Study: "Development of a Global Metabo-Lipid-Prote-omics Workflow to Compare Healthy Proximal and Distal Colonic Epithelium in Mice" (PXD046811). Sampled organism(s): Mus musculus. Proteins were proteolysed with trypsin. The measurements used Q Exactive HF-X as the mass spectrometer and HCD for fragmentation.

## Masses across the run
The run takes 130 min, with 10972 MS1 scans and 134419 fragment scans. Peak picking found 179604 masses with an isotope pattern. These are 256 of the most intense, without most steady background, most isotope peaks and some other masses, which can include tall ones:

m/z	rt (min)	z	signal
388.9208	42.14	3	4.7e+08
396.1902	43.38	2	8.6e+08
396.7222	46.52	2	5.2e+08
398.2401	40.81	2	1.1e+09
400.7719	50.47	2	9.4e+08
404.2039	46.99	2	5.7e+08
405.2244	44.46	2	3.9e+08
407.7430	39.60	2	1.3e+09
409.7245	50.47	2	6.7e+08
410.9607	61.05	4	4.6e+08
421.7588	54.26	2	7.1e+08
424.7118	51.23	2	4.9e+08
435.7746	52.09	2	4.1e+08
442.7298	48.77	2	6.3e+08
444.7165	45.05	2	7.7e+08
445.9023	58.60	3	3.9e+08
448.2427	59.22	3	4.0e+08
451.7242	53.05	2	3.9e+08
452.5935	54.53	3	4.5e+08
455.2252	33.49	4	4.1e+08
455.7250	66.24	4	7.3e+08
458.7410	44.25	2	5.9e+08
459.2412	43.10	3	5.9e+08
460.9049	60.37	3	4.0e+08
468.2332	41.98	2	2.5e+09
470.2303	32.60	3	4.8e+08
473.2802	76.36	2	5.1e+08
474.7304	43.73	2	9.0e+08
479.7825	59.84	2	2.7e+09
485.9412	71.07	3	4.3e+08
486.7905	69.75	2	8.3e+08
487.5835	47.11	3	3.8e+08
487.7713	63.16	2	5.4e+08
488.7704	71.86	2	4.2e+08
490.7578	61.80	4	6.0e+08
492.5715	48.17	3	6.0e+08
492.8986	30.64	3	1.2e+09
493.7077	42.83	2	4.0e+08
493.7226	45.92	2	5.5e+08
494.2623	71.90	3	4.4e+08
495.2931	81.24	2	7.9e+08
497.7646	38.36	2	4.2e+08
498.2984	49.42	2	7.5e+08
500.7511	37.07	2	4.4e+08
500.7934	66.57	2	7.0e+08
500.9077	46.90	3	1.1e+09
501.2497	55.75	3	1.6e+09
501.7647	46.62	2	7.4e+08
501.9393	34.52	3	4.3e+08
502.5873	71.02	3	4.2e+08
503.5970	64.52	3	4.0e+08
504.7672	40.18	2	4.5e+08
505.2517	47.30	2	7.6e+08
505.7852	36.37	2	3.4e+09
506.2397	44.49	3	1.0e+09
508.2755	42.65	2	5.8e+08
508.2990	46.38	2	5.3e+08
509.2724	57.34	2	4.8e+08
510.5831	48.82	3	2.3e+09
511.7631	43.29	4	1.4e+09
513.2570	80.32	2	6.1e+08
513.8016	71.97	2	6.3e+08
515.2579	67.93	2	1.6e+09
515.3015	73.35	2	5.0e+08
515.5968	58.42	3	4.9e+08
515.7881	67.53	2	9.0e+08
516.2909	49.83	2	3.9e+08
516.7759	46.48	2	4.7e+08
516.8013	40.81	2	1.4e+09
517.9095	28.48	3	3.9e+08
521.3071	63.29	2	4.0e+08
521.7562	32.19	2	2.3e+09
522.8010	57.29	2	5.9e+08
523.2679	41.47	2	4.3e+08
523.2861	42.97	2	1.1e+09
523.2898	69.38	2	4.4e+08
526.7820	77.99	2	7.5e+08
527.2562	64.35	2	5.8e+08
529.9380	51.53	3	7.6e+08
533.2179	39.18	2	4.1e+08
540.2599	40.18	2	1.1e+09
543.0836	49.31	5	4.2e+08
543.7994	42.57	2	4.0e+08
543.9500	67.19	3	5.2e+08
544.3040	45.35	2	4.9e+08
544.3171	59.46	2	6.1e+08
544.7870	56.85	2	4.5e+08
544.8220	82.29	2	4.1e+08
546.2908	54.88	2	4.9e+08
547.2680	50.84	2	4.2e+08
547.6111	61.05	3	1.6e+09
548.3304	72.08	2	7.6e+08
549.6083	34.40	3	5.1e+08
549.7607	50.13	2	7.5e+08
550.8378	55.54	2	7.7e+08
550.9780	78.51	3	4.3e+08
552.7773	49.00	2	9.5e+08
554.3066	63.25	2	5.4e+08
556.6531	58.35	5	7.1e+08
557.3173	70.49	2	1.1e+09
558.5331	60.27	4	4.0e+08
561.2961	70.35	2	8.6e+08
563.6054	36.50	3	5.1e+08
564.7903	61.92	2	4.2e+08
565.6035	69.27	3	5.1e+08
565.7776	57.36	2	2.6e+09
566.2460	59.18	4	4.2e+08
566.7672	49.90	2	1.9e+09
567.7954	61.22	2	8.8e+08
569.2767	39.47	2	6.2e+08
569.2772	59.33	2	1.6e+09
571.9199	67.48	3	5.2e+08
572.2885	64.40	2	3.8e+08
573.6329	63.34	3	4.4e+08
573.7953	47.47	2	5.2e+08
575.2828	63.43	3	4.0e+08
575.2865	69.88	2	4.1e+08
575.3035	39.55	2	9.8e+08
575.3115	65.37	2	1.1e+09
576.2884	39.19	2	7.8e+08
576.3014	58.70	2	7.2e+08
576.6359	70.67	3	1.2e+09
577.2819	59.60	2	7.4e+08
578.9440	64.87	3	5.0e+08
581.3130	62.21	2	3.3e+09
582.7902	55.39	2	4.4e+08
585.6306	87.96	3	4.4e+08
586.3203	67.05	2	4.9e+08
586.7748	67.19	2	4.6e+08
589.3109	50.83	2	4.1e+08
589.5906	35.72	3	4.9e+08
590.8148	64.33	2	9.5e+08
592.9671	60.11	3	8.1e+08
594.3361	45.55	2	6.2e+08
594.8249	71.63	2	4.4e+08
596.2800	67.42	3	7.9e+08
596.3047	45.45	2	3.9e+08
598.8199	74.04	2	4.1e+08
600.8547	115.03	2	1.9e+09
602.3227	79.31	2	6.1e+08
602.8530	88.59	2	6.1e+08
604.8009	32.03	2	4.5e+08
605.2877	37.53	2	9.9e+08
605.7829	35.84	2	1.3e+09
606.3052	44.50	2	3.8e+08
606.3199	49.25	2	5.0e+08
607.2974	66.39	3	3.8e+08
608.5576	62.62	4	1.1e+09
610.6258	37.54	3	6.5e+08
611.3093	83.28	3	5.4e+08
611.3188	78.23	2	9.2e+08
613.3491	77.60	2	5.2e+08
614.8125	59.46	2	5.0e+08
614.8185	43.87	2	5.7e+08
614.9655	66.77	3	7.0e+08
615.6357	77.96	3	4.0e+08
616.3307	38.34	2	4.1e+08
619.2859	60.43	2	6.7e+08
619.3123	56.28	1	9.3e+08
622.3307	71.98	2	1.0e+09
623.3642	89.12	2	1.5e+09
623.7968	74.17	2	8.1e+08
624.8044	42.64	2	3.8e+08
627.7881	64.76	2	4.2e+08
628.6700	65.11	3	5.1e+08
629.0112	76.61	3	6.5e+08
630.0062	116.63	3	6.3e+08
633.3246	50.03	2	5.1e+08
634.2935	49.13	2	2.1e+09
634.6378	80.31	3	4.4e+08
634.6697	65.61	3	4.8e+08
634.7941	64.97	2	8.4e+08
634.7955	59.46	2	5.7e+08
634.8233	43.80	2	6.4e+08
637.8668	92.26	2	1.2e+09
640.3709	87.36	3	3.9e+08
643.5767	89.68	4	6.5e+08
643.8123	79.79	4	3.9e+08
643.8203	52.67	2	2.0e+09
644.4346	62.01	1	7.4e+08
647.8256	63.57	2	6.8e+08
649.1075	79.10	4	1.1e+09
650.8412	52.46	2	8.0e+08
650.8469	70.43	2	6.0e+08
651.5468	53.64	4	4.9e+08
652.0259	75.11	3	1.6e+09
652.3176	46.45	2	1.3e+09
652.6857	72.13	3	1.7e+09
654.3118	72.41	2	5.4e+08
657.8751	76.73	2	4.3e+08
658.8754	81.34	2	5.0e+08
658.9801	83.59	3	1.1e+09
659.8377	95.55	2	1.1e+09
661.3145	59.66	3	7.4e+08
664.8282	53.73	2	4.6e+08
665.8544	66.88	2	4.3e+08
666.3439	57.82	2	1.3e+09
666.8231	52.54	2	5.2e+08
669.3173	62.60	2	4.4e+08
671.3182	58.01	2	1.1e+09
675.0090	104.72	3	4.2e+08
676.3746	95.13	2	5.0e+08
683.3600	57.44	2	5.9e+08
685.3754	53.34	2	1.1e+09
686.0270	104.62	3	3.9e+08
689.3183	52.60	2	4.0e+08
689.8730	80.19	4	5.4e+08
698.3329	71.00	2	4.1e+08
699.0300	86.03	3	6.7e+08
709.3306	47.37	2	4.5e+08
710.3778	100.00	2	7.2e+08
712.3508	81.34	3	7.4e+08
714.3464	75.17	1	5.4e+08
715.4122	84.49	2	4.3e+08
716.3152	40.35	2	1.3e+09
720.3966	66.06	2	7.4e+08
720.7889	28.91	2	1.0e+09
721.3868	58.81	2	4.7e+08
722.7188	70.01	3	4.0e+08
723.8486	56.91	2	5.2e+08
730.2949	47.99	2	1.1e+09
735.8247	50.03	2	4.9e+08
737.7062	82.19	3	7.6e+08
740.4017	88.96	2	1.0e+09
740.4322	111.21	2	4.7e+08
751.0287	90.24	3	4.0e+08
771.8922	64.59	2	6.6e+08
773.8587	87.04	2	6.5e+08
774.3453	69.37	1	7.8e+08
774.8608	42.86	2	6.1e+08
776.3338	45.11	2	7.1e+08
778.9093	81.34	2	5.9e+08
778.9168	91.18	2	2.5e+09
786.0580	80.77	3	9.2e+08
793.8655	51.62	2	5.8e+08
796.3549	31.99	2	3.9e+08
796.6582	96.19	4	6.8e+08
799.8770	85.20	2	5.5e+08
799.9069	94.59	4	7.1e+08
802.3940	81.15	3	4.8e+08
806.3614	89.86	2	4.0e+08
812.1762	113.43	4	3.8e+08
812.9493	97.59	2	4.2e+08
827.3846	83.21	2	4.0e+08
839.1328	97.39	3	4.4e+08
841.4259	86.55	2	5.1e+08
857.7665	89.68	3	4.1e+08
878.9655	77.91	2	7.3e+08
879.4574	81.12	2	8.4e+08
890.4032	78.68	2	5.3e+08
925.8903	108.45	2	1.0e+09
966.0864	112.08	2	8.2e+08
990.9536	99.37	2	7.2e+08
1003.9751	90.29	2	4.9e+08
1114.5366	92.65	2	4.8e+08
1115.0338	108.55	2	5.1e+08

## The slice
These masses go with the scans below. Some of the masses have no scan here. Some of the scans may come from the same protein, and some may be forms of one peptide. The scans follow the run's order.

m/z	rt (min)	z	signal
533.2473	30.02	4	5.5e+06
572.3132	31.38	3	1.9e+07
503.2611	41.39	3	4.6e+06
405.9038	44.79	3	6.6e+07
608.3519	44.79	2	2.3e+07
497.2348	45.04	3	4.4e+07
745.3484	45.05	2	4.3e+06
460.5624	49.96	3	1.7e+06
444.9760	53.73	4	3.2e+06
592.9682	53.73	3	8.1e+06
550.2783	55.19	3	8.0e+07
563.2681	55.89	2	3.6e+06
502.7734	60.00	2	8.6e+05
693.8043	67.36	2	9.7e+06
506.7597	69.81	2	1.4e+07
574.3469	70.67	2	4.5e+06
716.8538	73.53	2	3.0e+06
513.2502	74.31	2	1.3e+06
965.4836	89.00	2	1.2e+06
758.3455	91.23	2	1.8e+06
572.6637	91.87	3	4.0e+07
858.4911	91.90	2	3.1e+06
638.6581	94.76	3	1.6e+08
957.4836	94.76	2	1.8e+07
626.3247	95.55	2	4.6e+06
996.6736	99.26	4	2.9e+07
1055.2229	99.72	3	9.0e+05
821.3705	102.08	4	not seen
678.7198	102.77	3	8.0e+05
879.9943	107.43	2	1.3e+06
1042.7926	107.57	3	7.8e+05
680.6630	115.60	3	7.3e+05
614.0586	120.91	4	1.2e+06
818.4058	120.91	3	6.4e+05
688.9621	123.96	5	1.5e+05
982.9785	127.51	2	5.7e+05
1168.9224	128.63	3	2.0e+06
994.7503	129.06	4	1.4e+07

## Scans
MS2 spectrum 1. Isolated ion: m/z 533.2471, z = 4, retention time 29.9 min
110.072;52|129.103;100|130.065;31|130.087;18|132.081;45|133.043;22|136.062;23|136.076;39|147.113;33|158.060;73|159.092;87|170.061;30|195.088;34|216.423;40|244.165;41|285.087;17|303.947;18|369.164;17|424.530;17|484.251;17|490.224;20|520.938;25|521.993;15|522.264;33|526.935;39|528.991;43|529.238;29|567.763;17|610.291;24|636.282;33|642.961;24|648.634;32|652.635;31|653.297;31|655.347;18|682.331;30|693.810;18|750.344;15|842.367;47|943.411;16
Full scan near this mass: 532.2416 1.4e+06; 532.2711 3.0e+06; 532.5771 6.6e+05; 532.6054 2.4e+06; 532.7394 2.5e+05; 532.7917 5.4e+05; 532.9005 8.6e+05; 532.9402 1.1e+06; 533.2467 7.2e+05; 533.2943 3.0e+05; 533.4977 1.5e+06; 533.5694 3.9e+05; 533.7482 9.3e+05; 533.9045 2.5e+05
Explained peaks:
110.072,imm. H
129.103,y1-H2O
130.087,y1-NH3
136.076,imm. Y
147.113,y1
159.092,imm. W
424.530,y10 3+
490.224,y4
528.991,prec-NH3 4+
529.238,prec-NH3 4+ isotope
567.763,y9 2+
610.291,y15 3+
636.282,y10 2+
648.634,y16 3+
653.297,y5
693.810,y11 2+
750.344,y12 2+
842.367,b7-NH3
Possible peptides:
#1 WDSNKIDHHTDKYDNNK [99%]

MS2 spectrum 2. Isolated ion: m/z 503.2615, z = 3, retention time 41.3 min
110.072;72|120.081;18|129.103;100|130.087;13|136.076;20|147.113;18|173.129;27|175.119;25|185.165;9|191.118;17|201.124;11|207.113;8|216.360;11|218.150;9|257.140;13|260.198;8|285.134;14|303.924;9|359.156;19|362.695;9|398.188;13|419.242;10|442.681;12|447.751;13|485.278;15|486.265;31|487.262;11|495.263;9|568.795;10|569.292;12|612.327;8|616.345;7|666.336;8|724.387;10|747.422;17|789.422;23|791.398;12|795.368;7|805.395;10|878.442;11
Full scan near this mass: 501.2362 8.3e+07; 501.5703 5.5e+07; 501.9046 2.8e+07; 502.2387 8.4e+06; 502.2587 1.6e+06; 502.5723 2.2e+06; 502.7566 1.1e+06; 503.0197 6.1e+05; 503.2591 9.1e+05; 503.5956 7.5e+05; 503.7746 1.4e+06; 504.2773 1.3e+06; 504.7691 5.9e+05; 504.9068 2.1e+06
Explained peaks:
110.072,imm. H
120.081,imm. F
129.103,y1-H2O
130.087,y1-NH3
147.113,y1
257.140,a2
285.134,b2
442.681,b7 2+
612.327,y10 2+
Possible peptides:
#1 HFAMEMHIVHKK [90%]

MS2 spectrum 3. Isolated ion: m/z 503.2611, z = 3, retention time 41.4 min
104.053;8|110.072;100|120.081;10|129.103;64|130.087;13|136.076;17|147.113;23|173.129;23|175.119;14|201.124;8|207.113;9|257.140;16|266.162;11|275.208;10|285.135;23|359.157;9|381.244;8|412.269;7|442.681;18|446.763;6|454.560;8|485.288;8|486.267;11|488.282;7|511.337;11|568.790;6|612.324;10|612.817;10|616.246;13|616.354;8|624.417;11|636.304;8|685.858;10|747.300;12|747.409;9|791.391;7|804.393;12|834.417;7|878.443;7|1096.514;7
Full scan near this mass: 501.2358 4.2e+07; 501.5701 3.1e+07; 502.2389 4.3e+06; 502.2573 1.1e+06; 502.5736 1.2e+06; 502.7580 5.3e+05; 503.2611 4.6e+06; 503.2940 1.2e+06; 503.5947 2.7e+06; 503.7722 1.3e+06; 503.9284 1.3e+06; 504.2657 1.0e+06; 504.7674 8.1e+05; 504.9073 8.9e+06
Same precursor as scan 2 and at about the same time. Shared peaks include scan 2's b2, b7 2+, y1 and y10 2+.
Explained peaks:
104.053,imm. M
110.072,imm. H
120.081,imm. F
129.103,y1-H2O
130.087,y1-NH3
147.113,y1
257.140,a2
266.162,HK internal
275.208,y2
285.135,b2
381.244,y6 2+
412.269,y3
442.681,b7 2+
446.763,y7 2+
511.337,y4
612.324,y10 2+
624.417,y5
685.858,y11 2+
747.300,b6
1096.514,b9
Possible peptides:
#1 HFAMEMHIVHKK [99%]

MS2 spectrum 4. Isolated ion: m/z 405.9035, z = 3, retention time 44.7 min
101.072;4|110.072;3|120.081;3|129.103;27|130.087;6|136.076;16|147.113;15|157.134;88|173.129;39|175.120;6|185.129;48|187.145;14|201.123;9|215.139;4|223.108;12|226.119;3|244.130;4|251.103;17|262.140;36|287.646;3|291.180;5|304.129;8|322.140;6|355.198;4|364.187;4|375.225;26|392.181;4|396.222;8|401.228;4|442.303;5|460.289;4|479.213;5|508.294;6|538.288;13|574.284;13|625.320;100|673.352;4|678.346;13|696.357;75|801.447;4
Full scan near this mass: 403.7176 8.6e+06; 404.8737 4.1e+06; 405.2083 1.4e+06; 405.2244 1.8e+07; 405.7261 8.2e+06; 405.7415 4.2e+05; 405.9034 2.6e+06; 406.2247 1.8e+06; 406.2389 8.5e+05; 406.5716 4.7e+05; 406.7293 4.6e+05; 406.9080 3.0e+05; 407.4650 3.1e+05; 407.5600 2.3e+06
Explained peaks:
173.129,a2
201.123,b2
287.646,y5 2+
401.228,y7 2+
508.294,y9 2+
574.284,y5
673.352,y6
801.447,y7
Possible peptides:
#1 TVTIKVPEKNS [90%]
Probably mixed in: LASYLDK (2+, m/z 405.22): y1 147.113, b2 185.129, y2 262.140, y3 375.225, y4 538.288, y5 625.320, y6 696.357

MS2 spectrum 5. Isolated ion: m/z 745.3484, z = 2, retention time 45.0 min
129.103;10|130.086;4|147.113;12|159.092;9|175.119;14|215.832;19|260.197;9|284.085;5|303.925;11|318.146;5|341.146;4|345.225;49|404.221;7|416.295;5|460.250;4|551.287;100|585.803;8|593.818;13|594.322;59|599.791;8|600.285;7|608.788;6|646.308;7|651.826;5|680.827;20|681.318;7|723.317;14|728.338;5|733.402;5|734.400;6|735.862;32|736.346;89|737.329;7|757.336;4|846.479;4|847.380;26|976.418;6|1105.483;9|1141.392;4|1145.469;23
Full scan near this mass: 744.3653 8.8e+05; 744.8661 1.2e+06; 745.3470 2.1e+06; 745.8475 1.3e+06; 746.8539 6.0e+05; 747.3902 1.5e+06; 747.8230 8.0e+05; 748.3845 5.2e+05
Explained peaks:
175.119,y1
345.225,y3
460.250,y4
551.287,y10 2+
599.791,y11-H2O 2+
600.285,y11-NH3 2+
646.308,y6
680.827,y13 2+
736.346,prec-H2O 2+
1145.469,b11
Possible peptides:
#1 ESGN(deam)GRELGEDGLR [98%]

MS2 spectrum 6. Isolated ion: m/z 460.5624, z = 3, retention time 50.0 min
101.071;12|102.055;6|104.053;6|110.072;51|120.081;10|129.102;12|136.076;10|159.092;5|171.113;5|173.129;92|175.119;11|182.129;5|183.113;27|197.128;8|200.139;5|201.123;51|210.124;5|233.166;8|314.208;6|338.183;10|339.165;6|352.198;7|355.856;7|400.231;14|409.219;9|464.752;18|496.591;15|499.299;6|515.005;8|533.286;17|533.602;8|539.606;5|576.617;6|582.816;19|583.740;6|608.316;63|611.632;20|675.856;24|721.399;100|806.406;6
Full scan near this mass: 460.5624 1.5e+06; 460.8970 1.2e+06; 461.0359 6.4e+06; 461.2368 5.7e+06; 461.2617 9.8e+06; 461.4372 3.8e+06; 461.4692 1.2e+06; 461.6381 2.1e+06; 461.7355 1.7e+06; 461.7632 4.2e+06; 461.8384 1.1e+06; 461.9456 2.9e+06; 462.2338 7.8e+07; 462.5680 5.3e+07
Explained peaks:
102.055,imm. E
104.053,imm. M
110.072,imm. H
120.081,imm. F
129.102,y1-H2O
Possible peptides:
#1 HFAMEMHIVHK [60%]

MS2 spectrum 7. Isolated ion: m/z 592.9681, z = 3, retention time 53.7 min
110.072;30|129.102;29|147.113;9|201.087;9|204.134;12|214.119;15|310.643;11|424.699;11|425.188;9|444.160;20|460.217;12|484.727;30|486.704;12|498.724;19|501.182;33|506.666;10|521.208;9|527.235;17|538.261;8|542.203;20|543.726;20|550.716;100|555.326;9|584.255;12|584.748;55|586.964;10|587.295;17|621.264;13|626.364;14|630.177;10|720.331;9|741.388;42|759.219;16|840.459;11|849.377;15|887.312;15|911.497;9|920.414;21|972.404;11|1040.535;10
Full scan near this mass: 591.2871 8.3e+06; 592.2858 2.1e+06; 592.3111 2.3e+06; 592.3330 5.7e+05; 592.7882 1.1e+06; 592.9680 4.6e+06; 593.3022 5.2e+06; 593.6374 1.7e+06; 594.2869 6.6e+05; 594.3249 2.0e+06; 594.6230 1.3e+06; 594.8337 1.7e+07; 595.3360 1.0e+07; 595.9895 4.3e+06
Explained peaks:
110.072,imm. H
129.102,y1-H2O
147.113,y1
204.134,y2
310.643,b6-H2O 2+
424.699,b8-H2O 2+
425.188,b8-NH3 2+
460.217,b9-H2O 2+
521.208,b5-H2O
555.326,y5
586.964,prec-H2O 3+
587.295,prec-NH3 3+
621.264,b6-NH3
626.364,y6
720.331,b7-NH3
741.388,y7
840.459,y8
849.377,b8-NH3
911.497,y9
920.414,b9-NH3
1040.535,y10
Possible peptides:
#1 QDGTHVVEAVDATHIGK [99%]

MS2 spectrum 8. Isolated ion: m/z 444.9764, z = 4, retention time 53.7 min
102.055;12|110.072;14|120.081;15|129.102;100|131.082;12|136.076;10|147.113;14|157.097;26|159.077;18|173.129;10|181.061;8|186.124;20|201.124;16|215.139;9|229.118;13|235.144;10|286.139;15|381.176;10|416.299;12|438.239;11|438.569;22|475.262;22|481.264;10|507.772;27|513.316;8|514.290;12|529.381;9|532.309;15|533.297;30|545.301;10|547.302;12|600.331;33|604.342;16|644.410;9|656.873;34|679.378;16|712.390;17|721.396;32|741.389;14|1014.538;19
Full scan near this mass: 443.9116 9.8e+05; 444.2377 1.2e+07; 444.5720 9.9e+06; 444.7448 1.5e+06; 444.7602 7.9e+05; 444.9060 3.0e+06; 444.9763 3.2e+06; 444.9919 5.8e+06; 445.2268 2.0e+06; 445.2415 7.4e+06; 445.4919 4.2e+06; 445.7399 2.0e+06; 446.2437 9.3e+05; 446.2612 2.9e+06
Explained peaks:
102.055,imm. E
110.072,imm. H
129.102,y1-H2O
147.113,y1
186.124,y2-H2O
679.378,y13-H2O 2+
741.389,y7
Possible peptides:
#1 QDGTHVVEAVDATHIGK [60%]

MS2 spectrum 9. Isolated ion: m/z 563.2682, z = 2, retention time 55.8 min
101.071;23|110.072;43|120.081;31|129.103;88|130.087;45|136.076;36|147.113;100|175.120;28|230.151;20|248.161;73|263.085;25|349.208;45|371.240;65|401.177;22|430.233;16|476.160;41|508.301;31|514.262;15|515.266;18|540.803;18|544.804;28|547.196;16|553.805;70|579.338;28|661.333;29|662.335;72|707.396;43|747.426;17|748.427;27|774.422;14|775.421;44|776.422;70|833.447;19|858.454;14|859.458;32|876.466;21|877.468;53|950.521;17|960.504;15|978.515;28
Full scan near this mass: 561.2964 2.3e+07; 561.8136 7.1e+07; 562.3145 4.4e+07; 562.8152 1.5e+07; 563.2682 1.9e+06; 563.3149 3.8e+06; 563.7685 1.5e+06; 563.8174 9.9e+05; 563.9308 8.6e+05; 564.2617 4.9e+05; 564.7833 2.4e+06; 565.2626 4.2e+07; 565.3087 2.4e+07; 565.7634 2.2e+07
Explained peaks:
101.071,imm. Q
110.072,imm. H
120.081,imm. F
175.120,y1
263.085,a2
371.240,y3
476.160,b4
508.301,y4
547.196,b5
579.338,y5
707.396,y7
Possible peptides:
#1 C(pyrocam)FQGAAHPVR [70%]

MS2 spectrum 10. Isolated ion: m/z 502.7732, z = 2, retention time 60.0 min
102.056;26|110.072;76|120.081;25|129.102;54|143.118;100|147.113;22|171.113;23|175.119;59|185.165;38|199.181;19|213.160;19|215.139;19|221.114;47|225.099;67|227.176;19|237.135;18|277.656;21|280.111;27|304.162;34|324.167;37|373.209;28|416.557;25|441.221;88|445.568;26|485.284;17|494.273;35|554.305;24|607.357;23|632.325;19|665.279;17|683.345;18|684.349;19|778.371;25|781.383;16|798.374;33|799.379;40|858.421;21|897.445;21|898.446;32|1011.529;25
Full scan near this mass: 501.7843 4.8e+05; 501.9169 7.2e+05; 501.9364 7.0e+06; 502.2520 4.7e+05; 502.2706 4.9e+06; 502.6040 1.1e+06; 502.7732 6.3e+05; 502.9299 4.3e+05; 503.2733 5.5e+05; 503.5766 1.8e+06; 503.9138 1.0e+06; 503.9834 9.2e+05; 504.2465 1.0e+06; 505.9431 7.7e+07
Explained peaks:
175.119,y1
199.181,a2
227.176,b2
665.279,y5
778.371,y6
Possible peptides:
#1 ILIMQAC(cam)R [45%]

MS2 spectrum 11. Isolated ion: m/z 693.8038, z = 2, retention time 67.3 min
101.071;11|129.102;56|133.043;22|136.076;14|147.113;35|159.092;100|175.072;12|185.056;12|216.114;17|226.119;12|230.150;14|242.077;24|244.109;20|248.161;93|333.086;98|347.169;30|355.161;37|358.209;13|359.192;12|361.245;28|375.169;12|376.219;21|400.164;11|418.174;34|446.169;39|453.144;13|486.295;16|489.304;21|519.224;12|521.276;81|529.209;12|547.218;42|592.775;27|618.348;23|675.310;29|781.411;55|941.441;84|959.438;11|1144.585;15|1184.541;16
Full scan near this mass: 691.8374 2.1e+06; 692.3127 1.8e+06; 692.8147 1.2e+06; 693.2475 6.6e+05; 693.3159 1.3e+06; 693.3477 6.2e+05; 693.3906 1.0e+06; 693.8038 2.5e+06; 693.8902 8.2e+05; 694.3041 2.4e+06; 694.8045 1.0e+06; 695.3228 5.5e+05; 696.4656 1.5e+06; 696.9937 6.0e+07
Explained peaks:
101.071,imm. Q
129.102,y1-H2O
133.043,imm. C(cam)
136.076,imm. Y
147.113,y1
159.092,imm. W
175.072,a2
185.056,b2-H2O
216.114,GW-CO internal
230.150,y2-H2O
242.077,b3-H2O
244.109,GW internal
248.161,y2
358.209,y3-H2O
359.192,y3-NH3
376.219,y3
418.174,a4
446.169,b4
453.144,C(cam)YE internal
489.304,y4
592.775,y9 2+
618.348,y5
781.411,y6
941.441,y7
1184.541,y9
Possible peptides:
#1 DSGWC(cam)YEIQTK [99%]

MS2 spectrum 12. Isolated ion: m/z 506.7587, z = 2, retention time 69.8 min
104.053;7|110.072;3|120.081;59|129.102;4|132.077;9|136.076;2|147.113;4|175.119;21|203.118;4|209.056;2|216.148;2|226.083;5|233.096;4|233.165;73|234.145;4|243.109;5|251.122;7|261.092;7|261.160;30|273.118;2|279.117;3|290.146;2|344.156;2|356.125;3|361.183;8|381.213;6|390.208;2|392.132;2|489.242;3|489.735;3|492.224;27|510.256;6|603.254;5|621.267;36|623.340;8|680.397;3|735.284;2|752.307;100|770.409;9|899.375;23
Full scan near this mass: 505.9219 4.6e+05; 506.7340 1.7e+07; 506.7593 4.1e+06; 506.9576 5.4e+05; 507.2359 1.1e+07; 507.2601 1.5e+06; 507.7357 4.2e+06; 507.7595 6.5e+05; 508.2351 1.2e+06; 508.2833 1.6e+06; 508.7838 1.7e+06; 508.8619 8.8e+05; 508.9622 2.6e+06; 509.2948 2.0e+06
Explained peaks:
120.081,imm. F
129.102,y1-H2O
147.113,y1
226.083,b2-NH3
234.145,y2
243.109,b2
381.213,y3
510.256,y4
623.340,y5
770.409,y6
Possible peptides:
#1 NQFLEFSK [99%]
Probably mixed in: LFMEMADR (2+, m/z 506.73): y1 175.119, b2 261.160, y2 290.146, y3 361.183, y4 492.224, y5 621.267, y6 752.307, y7 899.375

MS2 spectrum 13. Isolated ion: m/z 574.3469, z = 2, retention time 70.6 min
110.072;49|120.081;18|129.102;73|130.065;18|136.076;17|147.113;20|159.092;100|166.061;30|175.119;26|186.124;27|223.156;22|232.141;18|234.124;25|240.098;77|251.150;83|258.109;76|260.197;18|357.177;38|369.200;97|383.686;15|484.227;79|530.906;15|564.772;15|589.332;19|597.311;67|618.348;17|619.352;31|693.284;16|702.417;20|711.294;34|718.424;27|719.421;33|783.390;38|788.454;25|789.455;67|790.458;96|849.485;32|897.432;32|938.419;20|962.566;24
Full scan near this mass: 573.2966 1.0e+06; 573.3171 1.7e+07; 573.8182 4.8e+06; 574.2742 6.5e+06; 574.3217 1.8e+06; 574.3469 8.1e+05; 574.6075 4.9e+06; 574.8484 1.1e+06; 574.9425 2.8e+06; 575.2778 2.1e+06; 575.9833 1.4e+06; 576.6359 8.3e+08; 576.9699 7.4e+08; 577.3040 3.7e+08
Explained peaks:
120.081,imm. F
175.119,y1
186.124,b2
589.332,y5
702.417,y6
849.485,y7
962.566,y8
Possible peptides:
#1 GKLFILTEAR [90%]
Probably mixed in: LHTDDELNWLDHGR (3+, m/z 574.27): y2 232.141, b2 251.150, y3 369.200, y4 484.227, y5 597.311, b6 711.294, y6 783.390, y7 897.432, b8 938.419

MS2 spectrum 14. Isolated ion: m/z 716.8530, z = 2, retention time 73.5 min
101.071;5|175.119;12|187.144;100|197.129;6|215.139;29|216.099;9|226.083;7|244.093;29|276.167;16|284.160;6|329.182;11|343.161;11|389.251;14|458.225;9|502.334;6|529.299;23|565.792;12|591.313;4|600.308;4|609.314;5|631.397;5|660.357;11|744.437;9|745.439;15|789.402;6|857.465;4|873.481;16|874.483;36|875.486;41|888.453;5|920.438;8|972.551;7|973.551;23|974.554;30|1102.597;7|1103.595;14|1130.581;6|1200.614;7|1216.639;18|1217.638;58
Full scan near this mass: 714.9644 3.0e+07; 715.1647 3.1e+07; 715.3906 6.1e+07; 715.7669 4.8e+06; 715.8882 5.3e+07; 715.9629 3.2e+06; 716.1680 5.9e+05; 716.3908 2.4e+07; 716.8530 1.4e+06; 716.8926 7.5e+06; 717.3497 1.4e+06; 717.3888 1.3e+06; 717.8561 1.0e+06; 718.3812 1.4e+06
Explained peaks:
101.071,imm. Q
529.299,y5
600.308,y11-NH3 2+
888.453,y8
1216.639,y11
Possible peptides:
#1 ESSLQDMLPPSTK [70%]
Probably mixed in: ITSPLMEPSSIEK (2+, m/z 716.37): b2 215.139, y6 660.357, y7 789.402, y8 920.438, y10 1130.581

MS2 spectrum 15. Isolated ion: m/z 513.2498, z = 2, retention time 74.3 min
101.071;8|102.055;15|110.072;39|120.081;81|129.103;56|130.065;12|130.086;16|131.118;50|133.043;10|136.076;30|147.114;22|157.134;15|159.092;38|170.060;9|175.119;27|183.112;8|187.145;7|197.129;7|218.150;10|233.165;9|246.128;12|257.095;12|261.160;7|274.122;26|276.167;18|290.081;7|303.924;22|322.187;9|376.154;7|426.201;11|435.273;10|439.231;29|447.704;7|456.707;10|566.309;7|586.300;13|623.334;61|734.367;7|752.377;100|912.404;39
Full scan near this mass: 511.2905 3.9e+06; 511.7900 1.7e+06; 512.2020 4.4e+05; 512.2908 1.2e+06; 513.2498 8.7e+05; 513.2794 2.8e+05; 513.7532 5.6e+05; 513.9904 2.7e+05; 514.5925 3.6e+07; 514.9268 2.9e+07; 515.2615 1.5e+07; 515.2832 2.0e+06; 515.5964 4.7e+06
Explained peaks:
102.055,imm. E
120.081,imm. F
133.043,imm. C(cam)
175.119,y1
233.165,LF-CO internal
246.128,a2
261.160,LF internal
274.122,b2
290.081,C(cam)E internal
322.187,y2
435.273,y3
447.704,y7-H2O 2+
456.707,y7 2+
566.309,y4
623.334,y5
734.367,y6-H2O
752.377,y6
912.404,y7
Possible peptides:
#1 LC(cam)EGMLFR [99%]

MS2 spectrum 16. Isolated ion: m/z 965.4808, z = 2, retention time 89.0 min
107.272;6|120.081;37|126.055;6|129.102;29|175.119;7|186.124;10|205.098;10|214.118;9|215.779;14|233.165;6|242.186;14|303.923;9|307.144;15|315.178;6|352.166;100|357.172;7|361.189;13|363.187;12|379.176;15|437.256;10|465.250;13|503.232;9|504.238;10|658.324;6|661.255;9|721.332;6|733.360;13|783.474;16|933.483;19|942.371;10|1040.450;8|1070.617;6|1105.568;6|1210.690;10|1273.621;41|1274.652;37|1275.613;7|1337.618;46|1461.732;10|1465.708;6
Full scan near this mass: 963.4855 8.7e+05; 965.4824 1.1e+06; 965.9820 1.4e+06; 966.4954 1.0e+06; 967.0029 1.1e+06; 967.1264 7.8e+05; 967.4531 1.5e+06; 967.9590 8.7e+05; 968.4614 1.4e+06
Explained peaks:
120.081,imm. F
175.119,y1
205.098,b2
242.186,IK internal
315.178,y3-CH4SO
352.166,b3
379.176,y3
437.256,a4
465.250,b4
721.332,y6
733.360,y13 2+
933.483,prec-CH4SO 2+
1040.450,y9
1273.621,y12-CH4SO
1337.618,y12
1465.708,y13
Possible peptides:
#1 GFFIKPTVFGDVQDGM(ox)R [99%]

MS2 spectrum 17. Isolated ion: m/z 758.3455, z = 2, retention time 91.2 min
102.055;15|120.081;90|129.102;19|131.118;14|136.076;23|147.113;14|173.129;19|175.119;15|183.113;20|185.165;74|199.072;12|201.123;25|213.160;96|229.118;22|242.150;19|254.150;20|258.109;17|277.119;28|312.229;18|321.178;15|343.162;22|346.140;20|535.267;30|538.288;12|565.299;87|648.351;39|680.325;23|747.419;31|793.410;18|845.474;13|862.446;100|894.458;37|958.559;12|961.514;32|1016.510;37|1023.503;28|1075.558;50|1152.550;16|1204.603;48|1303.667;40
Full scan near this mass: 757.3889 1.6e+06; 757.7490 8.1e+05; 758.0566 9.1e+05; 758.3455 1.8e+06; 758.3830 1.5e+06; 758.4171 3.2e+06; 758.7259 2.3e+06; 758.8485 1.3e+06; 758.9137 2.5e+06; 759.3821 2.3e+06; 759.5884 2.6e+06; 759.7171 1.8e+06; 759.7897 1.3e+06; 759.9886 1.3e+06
Explained peaks:
102.055,a1
120.081,imm. F
129.102,y1-H2O
147.113,y1
199.072,b2-H2O
321.178,y3
346.140,b3-H2O
565.299,y5
680.325,y6
793.410,y7
894.458,y8
1023.503,y9
1152.550,y10
Possible peptides:
#1 ESFEETLDPFSSK [99%]
Probably mixed in: LVVENVDVLTQMR (2+, m/z 758.42): y1 175.119, b2 213.160, b3 312.229, y4 535.267, y5 648.351, y6 747.419, y7 862.446, y8 961.514, y9 1075.558, y10 1204.603, y11 1303.667

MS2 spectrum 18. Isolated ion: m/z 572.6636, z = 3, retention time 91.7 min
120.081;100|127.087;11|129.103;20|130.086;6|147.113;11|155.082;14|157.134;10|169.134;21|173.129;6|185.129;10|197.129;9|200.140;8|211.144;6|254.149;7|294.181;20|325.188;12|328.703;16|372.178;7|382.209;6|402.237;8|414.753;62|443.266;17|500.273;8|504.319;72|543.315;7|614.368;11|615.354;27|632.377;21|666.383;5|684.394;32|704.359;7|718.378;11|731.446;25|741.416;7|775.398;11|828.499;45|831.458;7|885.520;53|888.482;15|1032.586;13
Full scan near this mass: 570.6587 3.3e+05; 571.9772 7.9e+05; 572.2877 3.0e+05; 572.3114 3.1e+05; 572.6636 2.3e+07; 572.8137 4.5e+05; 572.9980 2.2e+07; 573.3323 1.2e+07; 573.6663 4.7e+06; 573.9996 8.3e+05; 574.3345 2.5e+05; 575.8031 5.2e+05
Explained peaks:
120.081,imm. F
127.087,GP-CO internal
129.103,y1-H2O
130.086,y1-NH3
147.113,y1
155.082,GP internal
157.134,a2
169.134,PV-CO internal
185.129,b2
197.129,PV internal
200.140,AK internal
211.144,PL internal
254.149,GPV internal
294.181,y2
325.188,PVQ internal
372.178,EEI internal
382.209,GPVQ internal
414.753,y7 2+
443.266,y8 2+
500.273,KEEI internal
504.319,y4
615.354,y5-NH3
632.377,y5
666.383,b6-H2O
684.394,b6
731.446,y6
828.499,y7
831.458,b7
885.520,y8
888.482,b8
1032.586,y9
Possible peptides:
#1 IAKEEIFGPVQPLFK [99%]

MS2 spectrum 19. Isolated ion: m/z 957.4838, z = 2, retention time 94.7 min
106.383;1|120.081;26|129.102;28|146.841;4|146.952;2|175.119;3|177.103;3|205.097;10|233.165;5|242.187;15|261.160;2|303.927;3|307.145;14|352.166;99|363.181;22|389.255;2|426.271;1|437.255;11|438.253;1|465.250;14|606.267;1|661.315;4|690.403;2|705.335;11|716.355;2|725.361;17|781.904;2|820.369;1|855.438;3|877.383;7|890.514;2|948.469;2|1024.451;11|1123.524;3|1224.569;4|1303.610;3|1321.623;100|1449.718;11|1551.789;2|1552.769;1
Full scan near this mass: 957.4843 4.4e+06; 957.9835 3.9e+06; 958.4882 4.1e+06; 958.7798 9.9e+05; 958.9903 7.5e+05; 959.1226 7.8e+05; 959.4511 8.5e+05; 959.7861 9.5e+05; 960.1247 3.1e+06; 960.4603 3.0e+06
Relative to scan 16, the neutral mass is about 15.99 Da lighter. Shared peaks include scan 16's b2, b3, b4 and y1. Shifted by that mass: scan 16's y3 to 363.181, y6 to 705.335, y9 to 1024.451, y12 to 1321.623, y13 to 1449.718.
Explained peaks:
120.081,imm. F
175.119,y1
177.103,a2
205.097,b2
233.165,FI-CO internal
242.187,IK internal
261.160,FI internal
352.166,b3
363.181,y3
389.255,FIK internal
426.271,KPTV internal
437.255,a4
465.250,b4
606.267,y5
661.315,y12 2+
690.403,b6
705.335,y6
716.355,y13-H2O 2+
725.361,y13 2+
781.904,y14 2+
820.369,y7
855.438,y15 2+
877.383,y8
890.514,b8
1024.451,y9
1123.524,y10
1224.569,y11
1303.610,y12-H2O
1321.623,y12
1449.718,y13
1551.789,b14
Possible peptides:
#1 GFFIKPTVFGDVQDGMR [99%]

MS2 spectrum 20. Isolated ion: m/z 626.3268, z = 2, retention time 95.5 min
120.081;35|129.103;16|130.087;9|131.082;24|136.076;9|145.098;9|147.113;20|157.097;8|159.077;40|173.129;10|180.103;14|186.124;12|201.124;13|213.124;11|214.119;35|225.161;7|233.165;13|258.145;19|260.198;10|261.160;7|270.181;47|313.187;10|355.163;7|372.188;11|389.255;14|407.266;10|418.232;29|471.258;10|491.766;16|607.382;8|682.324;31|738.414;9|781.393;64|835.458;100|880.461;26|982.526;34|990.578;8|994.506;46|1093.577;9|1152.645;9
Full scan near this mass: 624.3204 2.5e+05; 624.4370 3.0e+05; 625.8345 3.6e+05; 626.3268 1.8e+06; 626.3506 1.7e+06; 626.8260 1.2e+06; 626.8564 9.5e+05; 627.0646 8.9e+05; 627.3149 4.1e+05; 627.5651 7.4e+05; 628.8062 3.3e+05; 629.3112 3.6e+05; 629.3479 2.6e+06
Explained peaks:
120.081,imm. F
129.103,y1-H2O
130.087,y1-NH3
131.082,a2
147.113,y1
159.077,b2
186.124,VN-CO internal
214.119,VN internal
233.165,FL-CO internal
258.145,b3
260.198,y2
261.160,FL internal
313.187,VNV internal
355.163,b4-NH3
372.188,b4
389.255,y3-H2O
407.266,y3
471.258,b5
682.324,y5
781.393,y6
880.461,y7
994.506,y8
1093.577,y9
Possible peptides:
#1 SAVNVVC(cam)DFLK [99%]

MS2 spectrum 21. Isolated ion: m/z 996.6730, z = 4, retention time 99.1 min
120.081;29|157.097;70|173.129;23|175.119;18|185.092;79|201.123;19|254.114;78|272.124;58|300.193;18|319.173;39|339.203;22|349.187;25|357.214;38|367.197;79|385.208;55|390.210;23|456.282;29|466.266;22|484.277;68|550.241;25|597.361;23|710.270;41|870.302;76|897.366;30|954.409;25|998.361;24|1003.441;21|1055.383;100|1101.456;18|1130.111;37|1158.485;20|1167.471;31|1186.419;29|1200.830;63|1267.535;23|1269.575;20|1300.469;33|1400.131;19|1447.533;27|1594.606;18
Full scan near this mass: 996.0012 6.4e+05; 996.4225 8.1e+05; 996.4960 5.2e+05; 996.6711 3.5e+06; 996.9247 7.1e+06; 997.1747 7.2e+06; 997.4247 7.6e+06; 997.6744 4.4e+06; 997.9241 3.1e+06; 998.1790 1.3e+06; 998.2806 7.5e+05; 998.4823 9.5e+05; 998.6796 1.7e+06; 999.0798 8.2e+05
Explained peaks:
120.081,imm. F
157.097,a2
173.129,SI-CO internal
175.119,y1
185.092,b2
201.123,SI internal
254.114,b3-H2O
272.124,b3
300.193,SIV internal
319.173,y3
357.214,a4
367.197,b4-H2O
385.208,b4
390.210,y4
456.282,a5
466.266,b5-H2O
484.277,b5
550.241,y5
597.361,b6
710.270,y6
870.302,y7
998.361,y8
1055.383,y9
1167.471,y30 3+
1186.419,y10
1300.469,y11
1447.533,y12
1594.606,y13
Possible peptides:
#1 SPSIVLADADMEHAVDQC(cam)HEALFFNMGQC(cam)C(cam)C(cam)AGSR [99%]

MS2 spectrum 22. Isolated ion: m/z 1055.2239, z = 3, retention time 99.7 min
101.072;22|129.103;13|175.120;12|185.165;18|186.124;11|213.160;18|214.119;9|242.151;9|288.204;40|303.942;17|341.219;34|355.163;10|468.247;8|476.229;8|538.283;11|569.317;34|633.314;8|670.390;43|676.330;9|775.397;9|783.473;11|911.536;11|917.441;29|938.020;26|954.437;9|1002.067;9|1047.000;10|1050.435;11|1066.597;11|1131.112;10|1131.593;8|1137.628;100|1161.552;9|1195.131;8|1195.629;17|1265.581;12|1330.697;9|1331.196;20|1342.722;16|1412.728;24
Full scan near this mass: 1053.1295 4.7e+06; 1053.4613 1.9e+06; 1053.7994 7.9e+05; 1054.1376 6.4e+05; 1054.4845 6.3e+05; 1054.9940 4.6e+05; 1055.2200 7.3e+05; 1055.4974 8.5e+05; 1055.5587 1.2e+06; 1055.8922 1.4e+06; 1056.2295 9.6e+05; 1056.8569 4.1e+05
Explained peaks:
101.072,imm. Q
175.120,y1
185.165,a2
213.160,b2
242.151,LQ internal
288.204,y2
341.219,b3
355.163,PEQ internal
468.247,LPEQ internal
569.317,y10 2+
670.390,y6
676.330,b6
775.397,b7
783.473,y7
911.536,y8
938.020,y17 2+
1002.067,y18 2+
1137.628,y10
1161.552,b11
1195.131,y22 2+
1195.629,y22 2+ isotope
1330.697,y25 2+
1331.196,y25 2+ isotope
Possible peptides:
#1 VLQYGDVEEGAKPPTLESLPEQLPVADIR [90%]

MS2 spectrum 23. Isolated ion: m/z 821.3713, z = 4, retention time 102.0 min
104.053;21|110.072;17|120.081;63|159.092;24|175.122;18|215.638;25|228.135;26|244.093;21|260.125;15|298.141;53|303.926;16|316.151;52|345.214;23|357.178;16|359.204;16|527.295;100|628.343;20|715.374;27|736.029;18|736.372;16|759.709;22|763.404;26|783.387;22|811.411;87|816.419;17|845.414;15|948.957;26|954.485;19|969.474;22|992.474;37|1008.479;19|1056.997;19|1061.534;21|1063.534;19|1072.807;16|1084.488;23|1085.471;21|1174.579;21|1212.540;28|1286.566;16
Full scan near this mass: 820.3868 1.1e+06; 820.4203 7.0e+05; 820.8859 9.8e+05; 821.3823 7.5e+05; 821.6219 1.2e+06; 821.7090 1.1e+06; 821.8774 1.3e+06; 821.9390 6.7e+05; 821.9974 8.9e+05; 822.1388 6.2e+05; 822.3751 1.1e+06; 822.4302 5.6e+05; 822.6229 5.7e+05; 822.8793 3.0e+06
Explained peaks:
104.053,imm. M
110.072,imm. H
120.081,imm. F
159.092,imm. W
175.122,y1
228.135,QV internal
298.141,b3-H2O
316.151,b3
763.404,y6
811.411,y13 2+
948.957,y16 2+
992.474,y17 2+
1056.997,y18 2+
1063.534,y8
Possible peptides:
#1 VSEVFDC(cam)WFESGSMPYAQVHYPFESKR [90%]

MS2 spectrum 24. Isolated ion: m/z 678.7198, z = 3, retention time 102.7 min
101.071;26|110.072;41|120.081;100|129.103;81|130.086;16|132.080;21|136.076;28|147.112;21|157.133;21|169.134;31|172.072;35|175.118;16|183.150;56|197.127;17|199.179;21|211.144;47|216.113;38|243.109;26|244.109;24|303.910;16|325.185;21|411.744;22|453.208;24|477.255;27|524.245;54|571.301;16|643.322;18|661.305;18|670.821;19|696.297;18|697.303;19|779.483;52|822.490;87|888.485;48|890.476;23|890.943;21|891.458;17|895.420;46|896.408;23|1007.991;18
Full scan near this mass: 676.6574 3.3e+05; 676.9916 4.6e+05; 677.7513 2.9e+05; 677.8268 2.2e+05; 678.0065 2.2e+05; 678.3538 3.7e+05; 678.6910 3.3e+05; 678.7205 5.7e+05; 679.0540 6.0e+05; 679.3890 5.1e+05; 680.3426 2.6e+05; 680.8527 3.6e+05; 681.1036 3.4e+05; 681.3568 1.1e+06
Explained peaks:
101.071,imm. Q
120.081,imm. F
129.103,y1-H2O
130.086,y1-NH3
147.112,y1
157.133,a2
325.185,PVQ internal
411.744,y6 2+
571.301,b5
822.490,y6
888.485,b8
Possible peptides:
#1 IAKEEIFGPVQPLFK(carb)FK [35%]

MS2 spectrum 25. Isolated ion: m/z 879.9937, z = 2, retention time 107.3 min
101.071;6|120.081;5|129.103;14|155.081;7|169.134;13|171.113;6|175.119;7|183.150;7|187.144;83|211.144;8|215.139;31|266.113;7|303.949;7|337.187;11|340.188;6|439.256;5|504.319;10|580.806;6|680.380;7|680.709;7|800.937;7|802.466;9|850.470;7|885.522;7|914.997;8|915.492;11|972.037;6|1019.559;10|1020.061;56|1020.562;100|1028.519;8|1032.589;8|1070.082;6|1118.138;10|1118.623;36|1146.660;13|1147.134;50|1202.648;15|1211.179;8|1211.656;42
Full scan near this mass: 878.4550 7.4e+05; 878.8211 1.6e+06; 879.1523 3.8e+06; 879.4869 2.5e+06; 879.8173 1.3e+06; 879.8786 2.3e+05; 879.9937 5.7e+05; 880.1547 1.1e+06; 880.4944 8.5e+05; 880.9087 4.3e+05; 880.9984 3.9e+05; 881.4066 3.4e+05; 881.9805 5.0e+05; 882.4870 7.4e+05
Explained peaks:
101.071,imm. Q
120.081,imm. F
129.103,y1-H2O
504.319,y4
885.522,y8
1032.589,y9
Possible peptides:
#1 IAK(carb)EEIFGPVQPLFK [30%]

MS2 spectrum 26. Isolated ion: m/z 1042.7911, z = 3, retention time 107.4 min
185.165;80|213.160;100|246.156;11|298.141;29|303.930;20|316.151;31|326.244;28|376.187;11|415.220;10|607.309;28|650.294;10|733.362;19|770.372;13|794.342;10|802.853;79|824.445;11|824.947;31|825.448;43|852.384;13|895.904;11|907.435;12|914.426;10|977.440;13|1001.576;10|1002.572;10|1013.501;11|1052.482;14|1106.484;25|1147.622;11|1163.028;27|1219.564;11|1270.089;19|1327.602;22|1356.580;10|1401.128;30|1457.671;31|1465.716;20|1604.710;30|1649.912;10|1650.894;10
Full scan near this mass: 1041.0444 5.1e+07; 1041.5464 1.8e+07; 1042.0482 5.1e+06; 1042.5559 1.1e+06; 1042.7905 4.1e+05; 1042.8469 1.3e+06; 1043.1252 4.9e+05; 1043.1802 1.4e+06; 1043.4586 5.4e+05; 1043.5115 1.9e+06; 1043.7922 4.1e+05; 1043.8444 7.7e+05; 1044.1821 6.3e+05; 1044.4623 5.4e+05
Against scan 23, this peptide measures about 156.10 Da lighter. Recurring here: that scan's b3. Shifted by that mass, divided by the ion's charge: scan 23's y6 to 607.309 (y5 here), y8 to 907.435 (y7 here), y13 2+ to 733.362 (y12 2+ here), y17 2+ to 914.426 (y16 2+ here).
Explained peaks:
298.141,b3-H2O
316.151,b3
376.187,EVF internal
415.220,b4
607.309,y5
733.362,y12 2+
770.372,y6
907.435,y7
914.426,y16 2+
1052.482,y18 2+
1356.580,y22 2+
1465.716,y12
Possible peptides:
#1 VSEVFDC(cam)WFESGSMPYAQVHYPFESK [90%]

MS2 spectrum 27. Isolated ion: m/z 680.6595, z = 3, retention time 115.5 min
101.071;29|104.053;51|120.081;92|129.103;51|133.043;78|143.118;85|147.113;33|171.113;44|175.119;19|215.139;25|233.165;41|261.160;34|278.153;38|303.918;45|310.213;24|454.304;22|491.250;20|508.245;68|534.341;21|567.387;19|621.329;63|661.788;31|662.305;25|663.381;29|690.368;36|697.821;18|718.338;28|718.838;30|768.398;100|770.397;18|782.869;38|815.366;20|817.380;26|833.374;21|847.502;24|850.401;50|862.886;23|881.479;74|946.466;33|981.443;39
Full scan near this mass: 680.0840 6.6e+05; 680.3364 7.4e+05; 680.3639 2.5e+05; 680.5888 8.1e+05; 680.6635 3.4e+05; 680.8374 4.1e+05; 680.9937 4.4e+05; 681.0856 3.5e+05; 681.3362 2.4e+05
Explained peaks:
104.053,imm. M
129.103,y1-H2O
133.043,imm. C(cam)
147.113,y1
690.368,y6
815.366,b7-H2O
833.374,b7
850.401,y7
946.466,b8
981.443,y8
Possible peptides:
#1 EKIDMESLLMC(cam)TVDDLK [90%]

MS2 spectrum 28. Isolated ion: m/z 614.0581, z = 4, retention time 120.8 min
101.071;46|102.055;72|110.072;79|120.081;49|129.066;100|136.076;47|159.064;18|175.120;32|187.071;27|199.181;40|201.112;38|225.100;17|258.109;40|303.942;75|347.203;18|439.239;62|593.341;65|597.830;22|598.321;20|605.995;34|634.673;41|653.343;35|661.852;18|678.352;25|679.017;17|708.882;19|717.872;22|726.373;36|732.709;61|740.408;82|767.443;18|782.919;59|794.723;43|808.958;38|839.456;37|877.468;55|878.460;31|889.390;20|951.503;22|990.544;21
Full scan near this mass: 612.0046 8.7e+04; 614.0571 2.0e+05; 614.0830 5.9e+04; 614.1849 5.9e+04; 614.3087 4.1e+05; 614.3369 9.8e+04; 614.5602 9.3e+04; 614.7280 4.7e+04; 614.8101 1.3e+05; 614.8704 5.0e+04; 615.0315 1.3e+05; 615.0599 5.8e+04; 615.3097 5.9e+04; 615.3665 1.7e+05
Explained peaks:
101.071,a2
102.055,imm. E
110.072,imm. H
120.081,imm. F
129.066,b2
136.076,imm. Y
175.120,y1
187.071,GE internal
225.100,SH internal
258.109,b3
347.203,y3
439.239,y7 2+
593.341,y5
597.830,y10 2+
634.673,y16 3+
653.343,y11-NH3 2+
661.852,y11 2+
678.352,y17 3+
717.872,y12-NH3 2+
726.373,y12 2+
732.709,y18 3+
740.408,y6
782.919,y13 2+
794.723,y20 3+
839.456,y14 2+
877.468,y7
889.390,b8
951.503,y16 2+
990.544,y8
Possible peptides:
#1 AGEYMSHLLEQGFLHFFVTAR [99%]

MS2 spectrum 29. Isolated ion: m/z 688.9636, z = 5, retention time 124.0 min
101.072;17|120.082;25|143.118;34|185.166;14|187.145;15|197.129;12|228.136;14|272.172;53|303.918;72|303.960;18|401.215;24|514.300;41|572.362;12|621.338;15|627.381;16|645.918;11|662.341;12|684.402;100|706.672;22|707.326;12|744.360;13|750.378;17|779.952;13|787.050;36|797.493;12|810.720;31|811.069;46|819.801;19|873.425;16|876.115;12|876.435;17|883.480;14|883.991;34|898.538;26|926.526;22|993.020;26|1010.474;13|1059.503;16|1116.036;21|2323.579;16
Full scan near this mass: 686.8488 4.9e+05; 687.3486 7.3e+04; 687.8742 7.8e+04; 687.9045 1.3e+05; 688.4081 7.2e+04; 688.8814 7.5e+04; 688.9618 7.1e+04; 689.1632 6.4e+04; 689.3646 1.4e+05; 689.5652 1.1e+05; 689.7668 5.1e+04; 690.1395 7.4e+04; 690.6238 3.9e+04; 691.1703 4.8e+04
Explained peaks:
101.072,imm. Q
228.136,b2
272.172,y2
401.215,y3
514.300,y4
627.381,y5
684.402,y6
706.672,b19 3+
744.360,b20 3+
787.050,b21 3+
797.493,y7
810.720,b22 3+
898.538,y8
1059.503,b19 2+
1116.036,b20 2+
Possible peptides:
#1 NIIHSATPMGDEMAHHLYVLQALTLGLLEPR [90%]

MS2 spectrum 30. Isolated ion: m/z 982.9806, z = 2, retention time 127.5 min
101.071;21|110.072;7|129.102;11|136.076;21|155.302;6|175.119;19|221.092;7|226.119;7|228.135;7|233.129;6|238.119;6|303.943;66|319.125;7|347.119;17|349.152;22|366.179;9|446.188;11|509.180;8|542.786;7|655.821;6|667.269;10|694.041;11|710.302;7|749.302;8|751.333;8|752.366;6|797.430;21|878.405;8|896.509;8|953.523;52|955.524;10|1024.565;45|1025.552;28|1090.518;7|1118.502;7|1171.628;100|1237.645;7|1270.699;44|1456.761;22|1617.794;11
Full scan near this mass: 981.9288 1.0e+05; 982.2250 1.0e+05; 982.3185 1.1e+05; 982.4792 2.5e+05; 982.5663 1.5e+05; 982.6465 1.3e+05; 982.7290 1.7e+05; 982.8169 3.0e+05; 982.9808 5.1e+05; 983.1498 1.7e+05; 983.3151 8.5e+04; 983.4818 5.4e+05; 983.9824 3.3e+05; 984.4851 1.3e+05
Explained peaks:
101.071,imm. Q
136.076,imm. Y
175.119,y1
221.092,b2
228.135,AGV internal
319.125,C(cam)W-CO internal
347.119,C(cam)W internal
349.152,b3
446.188,C(cam)WV internal
509.180,b4
797.430,y6
896.509,y7
953.523,y8
1024.565,y9
1171.628,y10
1270.699,y11
1456.761,y12
Possible peptides:
#1 YGQC(cam)WVFAGVFNTFLR [99%]

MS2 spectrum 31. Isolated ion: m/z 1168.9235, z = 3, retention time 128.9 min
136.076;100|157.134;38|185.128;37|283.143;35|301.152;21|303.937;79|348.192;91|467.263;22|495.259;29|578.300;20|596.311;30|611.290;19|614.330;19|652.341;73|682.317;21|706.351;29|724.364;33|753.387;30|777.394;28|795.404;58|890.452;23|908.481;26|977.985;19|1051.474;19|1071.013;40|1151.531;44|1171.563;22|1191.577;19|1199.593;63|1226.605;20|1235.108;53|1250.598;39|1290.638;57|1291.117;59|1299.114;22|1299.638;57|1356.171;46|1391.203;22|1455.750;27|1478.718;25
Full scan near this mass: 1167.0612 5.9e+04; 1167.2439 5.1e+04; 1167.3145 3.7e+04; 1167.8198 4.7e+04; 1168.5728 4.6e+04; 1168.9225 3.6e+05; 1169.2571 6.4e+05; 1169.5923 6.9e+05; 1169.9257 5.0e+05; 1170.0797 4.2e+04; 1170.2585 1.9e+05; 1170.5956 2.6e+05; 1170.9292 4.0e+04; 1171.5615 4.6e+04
Explained peaks:
136.076,imm. Y
157.134,a2
185.128,b2
301.152,TQA internal
348.192,b3
467.263,a4
495.259,b4
578.300,b5-H2O
596.311,b5
652.341,y6
706.351,b6-H2O
724.364,b6
753.387,y7
777.394,b7-H2O
795.404,b7
890.452,y8
908.481,b8
977.985,y17 2+
1071.013,y18 2+
1151.531,y10
1199.593,y21 2+
1226.605,y22-NH3 2+
1235.108,y22 2+
1250.598,y11
1290.638,y23-NH3 2+
1299.114,y23 2+
1391.203,y25 2+
Possible peptides:
#1 AIYFTQALQAGTVWVNTYNIVTC(cam)HTPFGGFK [99%]

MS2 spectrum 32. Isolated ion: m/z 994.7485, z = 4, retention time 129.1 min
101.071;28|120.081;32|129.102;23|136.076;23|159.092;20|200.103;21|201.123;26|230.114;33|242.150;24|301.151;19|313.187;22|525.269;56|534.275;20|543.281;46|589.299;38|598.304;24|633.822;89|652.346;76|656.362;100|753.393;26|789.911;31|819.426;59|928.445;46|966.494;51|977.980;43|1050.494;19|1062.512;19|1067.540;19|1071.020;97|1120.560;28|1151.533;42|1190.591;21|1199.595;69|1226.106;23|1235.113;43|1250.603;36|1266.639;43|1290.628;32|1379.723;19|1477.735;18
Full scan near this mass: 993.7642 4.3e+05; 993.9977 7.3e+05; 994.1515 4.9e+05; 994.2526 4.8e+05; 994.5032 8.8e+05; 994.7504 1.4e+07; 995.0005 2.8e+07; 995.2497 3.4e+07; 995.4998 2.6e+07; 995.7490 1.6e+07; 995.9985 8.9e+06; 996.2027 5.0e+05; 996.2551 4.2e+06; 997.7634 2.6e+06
Against scan 31, this peptide measures about 471.22 Da heavier. The peaks in common include that scan's y6, y7, y10, y11, y17 2+, y18 2+, y21 2+ and y22 2+. Moved by the same mass: scan 31's b3 to 819.426 (b7 here), b4 to 966.494 (b8 here), b5 to 1067.540 (b9 here), b7 to 1266.639 (b11 here), b8 to 1379.723 (b12 here).
Explained peaks:
101.071,imm. Q
120.081,imm. F
129.102,y1-H2O
136.076,imm. Y
159.092,imm. W
200.103,QA internal
201.123,a2
230.114,TQ internal
242.150,LQ internal
301.151,TQA internal
313.187,QAL internal
525.269,b5-H2O
534.275,b9 2+
543.281,b5
589.299,b10-H2O 2+
598.304,b10 2+
633.822,b11 2+
652.346,y6
656.362,b6
753.393,y7
789.911,b14 2+
819.426,b7
928.445,y16 2+
966.494,b8
977.980,y17 2+
1050.494,y9
1062.512,y18-NH3 2+
1067.540,b9
1071.020,y18 2+
1120.560,y19 2+
1151.533,y10
1190.591,y21-H2O 2+
1199.595,y21 2+
1226.106,y22-H2O 2+
1235.113,y22 2+
1250.603,y11
1266.639,b11
1290.628,y23-NH3 2+
1379.723,b12
1477.735,y13
Possible peptides:
#1 DLDKAIYFTQALQAGTVWVNTYNIVTC(cam)HTPFGGFK [99%]

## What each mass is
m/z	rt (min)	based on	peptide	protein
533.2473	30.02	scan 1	WDSNKIDHHTDKYDNNK	F13a1
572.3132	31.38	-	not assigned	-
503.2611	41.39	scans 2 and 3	HFAMEMHIVHKK	Ca4
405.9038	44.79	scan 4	TVTIKVPEKNS	Aldh1b1
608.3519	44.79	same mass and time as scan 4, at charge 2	TVTIKVPEKNS	Aldh1b1
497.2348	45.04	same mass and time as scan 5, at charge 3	ESGN(deam)GRELGEDGLR	Aldh1b1
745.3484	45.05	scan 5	ESGN(deam)GRELGEDGLR	Aldh1b1
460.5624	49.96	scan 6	HFAMEMHIVHK (uncertain)	Ca4, if the peptide is right
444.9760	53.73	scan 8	QDGTHVVEAVDATHIGK (uncertain)	F13a1, if the peptide is right
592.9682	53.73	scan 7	QDGTHVVEAVDATHIGK	F13a1
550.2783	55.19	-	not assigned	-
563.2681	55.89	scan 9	C(pyrocam)FQGAAHPVR (uncertain)	Oas1a (or a close relative), if the peptide is right
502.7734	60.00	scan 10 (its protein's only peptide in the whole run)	ILIMQAC(cam)R (only a guess)	Casp12, if the peptide is right (rests on one peptide)
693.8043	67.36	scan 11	DSGWC(cam)YEIQTK	Ca4
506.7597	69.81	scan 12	NQFLEFSK	Ca4
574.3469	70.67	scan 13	GKLFILTEAR	Iars1
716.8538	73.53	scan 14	ESSLQDMLPPSTK (uncertain)	Ca4, if the peptide is right
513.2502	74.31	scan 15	LC(cam)EGMLFR	Elmo3
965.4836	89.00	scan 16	GFFIKPTVFGDVQDGM(ox)R	Aldh1b1
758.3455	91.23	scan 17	ESFEETLDPFSSK	F13a1
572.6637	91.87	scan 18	IAKEEIFGPVQPLFK	Aldh1b1
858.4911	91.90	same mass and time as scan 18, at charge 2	IAKEEIFGPVQPLFK	Aldh1b1
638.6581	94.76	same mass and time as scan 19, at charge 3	GFFIKPTVFGDVQDGMR	Aldh1b1
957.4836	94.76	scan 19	GFFIKPTVFGDVQDGMR	Aldh1b1
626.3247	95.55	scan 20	SAVNVVC(cam)DFLK	Oas1a
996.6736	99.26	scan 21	SPSIVLADADMEHAVDQC(cam)HEALFFNMGQC(cam)C(cam)C(cam)AGSR	Aldh1b1
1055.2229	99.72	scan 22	VLQYGDVEEGAKPPTLESLPEQLPVADIR	Elmo3
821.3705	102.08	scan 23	VSEVFDC(cam)WFESGSMPYAQVHYPFESKR	Iars1
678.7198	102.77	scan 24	IAKEEIFGPVQPLFK(carb)FK (only a guess)	Aldh1b1, if the peptide is right
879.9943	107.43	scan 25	IAK(carb)EEIFGPVQPLFK (only a guess)	Aldh1b1, if the peptide is right
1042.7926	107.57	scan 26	VSEVFDC(cam)WFESGSMPYAQVHYPFESK	Iars1
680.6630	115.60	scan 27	EKIDMESLLMC(cam)TVDDLK	Sec23ip
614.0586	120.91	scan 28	AGEYMSHLLEQGFLHFFVTAR	F13a1
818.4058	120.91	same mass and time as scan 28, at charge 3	AGEYMSHLLEQGFLHFFVTAR	F13a1
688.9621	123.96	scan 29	NIIHSATPMGDEMAHHLYVLQALTLGLLEPR	Elmo3
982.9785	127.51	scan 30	YGQC(cam)WVFAGVFNTFLR	F13a1
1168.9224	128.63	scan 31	AIYFTQALQAGTVWVNTYNIVTC(cam)HTPFGGFK	Aldh1b1
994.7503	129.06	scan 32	DLDKAIYFTQALQAGTVWVNTYNIVTC(cam)HTPFGGFK	Aldh1b1

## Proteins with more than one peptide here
- Scans 1, 7, 17, 28 and 30: 5 peptides of Coagulation factor XIII A chain (F13a1, Q8BH61). These scans cover residues 58-74, 312-327, 447-463, 572-584 and 592-612 of its 732 residues. Scan 8 may belong here too.
- Scans 2, 3, 11 and 12: 3 peptides of Carbonic anhydrase 4 (Ca4, Q64444). These scans cover residues 19-29, 133-144 and 240-247 of its 305 residues. Scans 6 and 14 may belong here too.
- Scans 4, 5, 16, 18, 19, 21, 31 and 32: 7 peptides of Aldehyde dehydrogenase X, mitochondrial (Aldh1b1, Q9CZS1). These scans cover residues 292-326, 397-428, 454-502 and 509-519 of its 519 residues. Scans 24 and 25 may belong here too.
- Scans 13, 23 and 26: 3 peptides of Isoleucine--tRNA ligase, cytoplasmic (Iars1, Q8BU30). These scans cover residues 253-262 and 520-546 of its 1262 residues.
- Scans 15, 22 and 29: 3 peptides of Engulfment and cell motility protein 3 (Elmo3, Q8BYZ7). These scans cover residues 266-296, 543-550 and 572-600 of its 720 residues.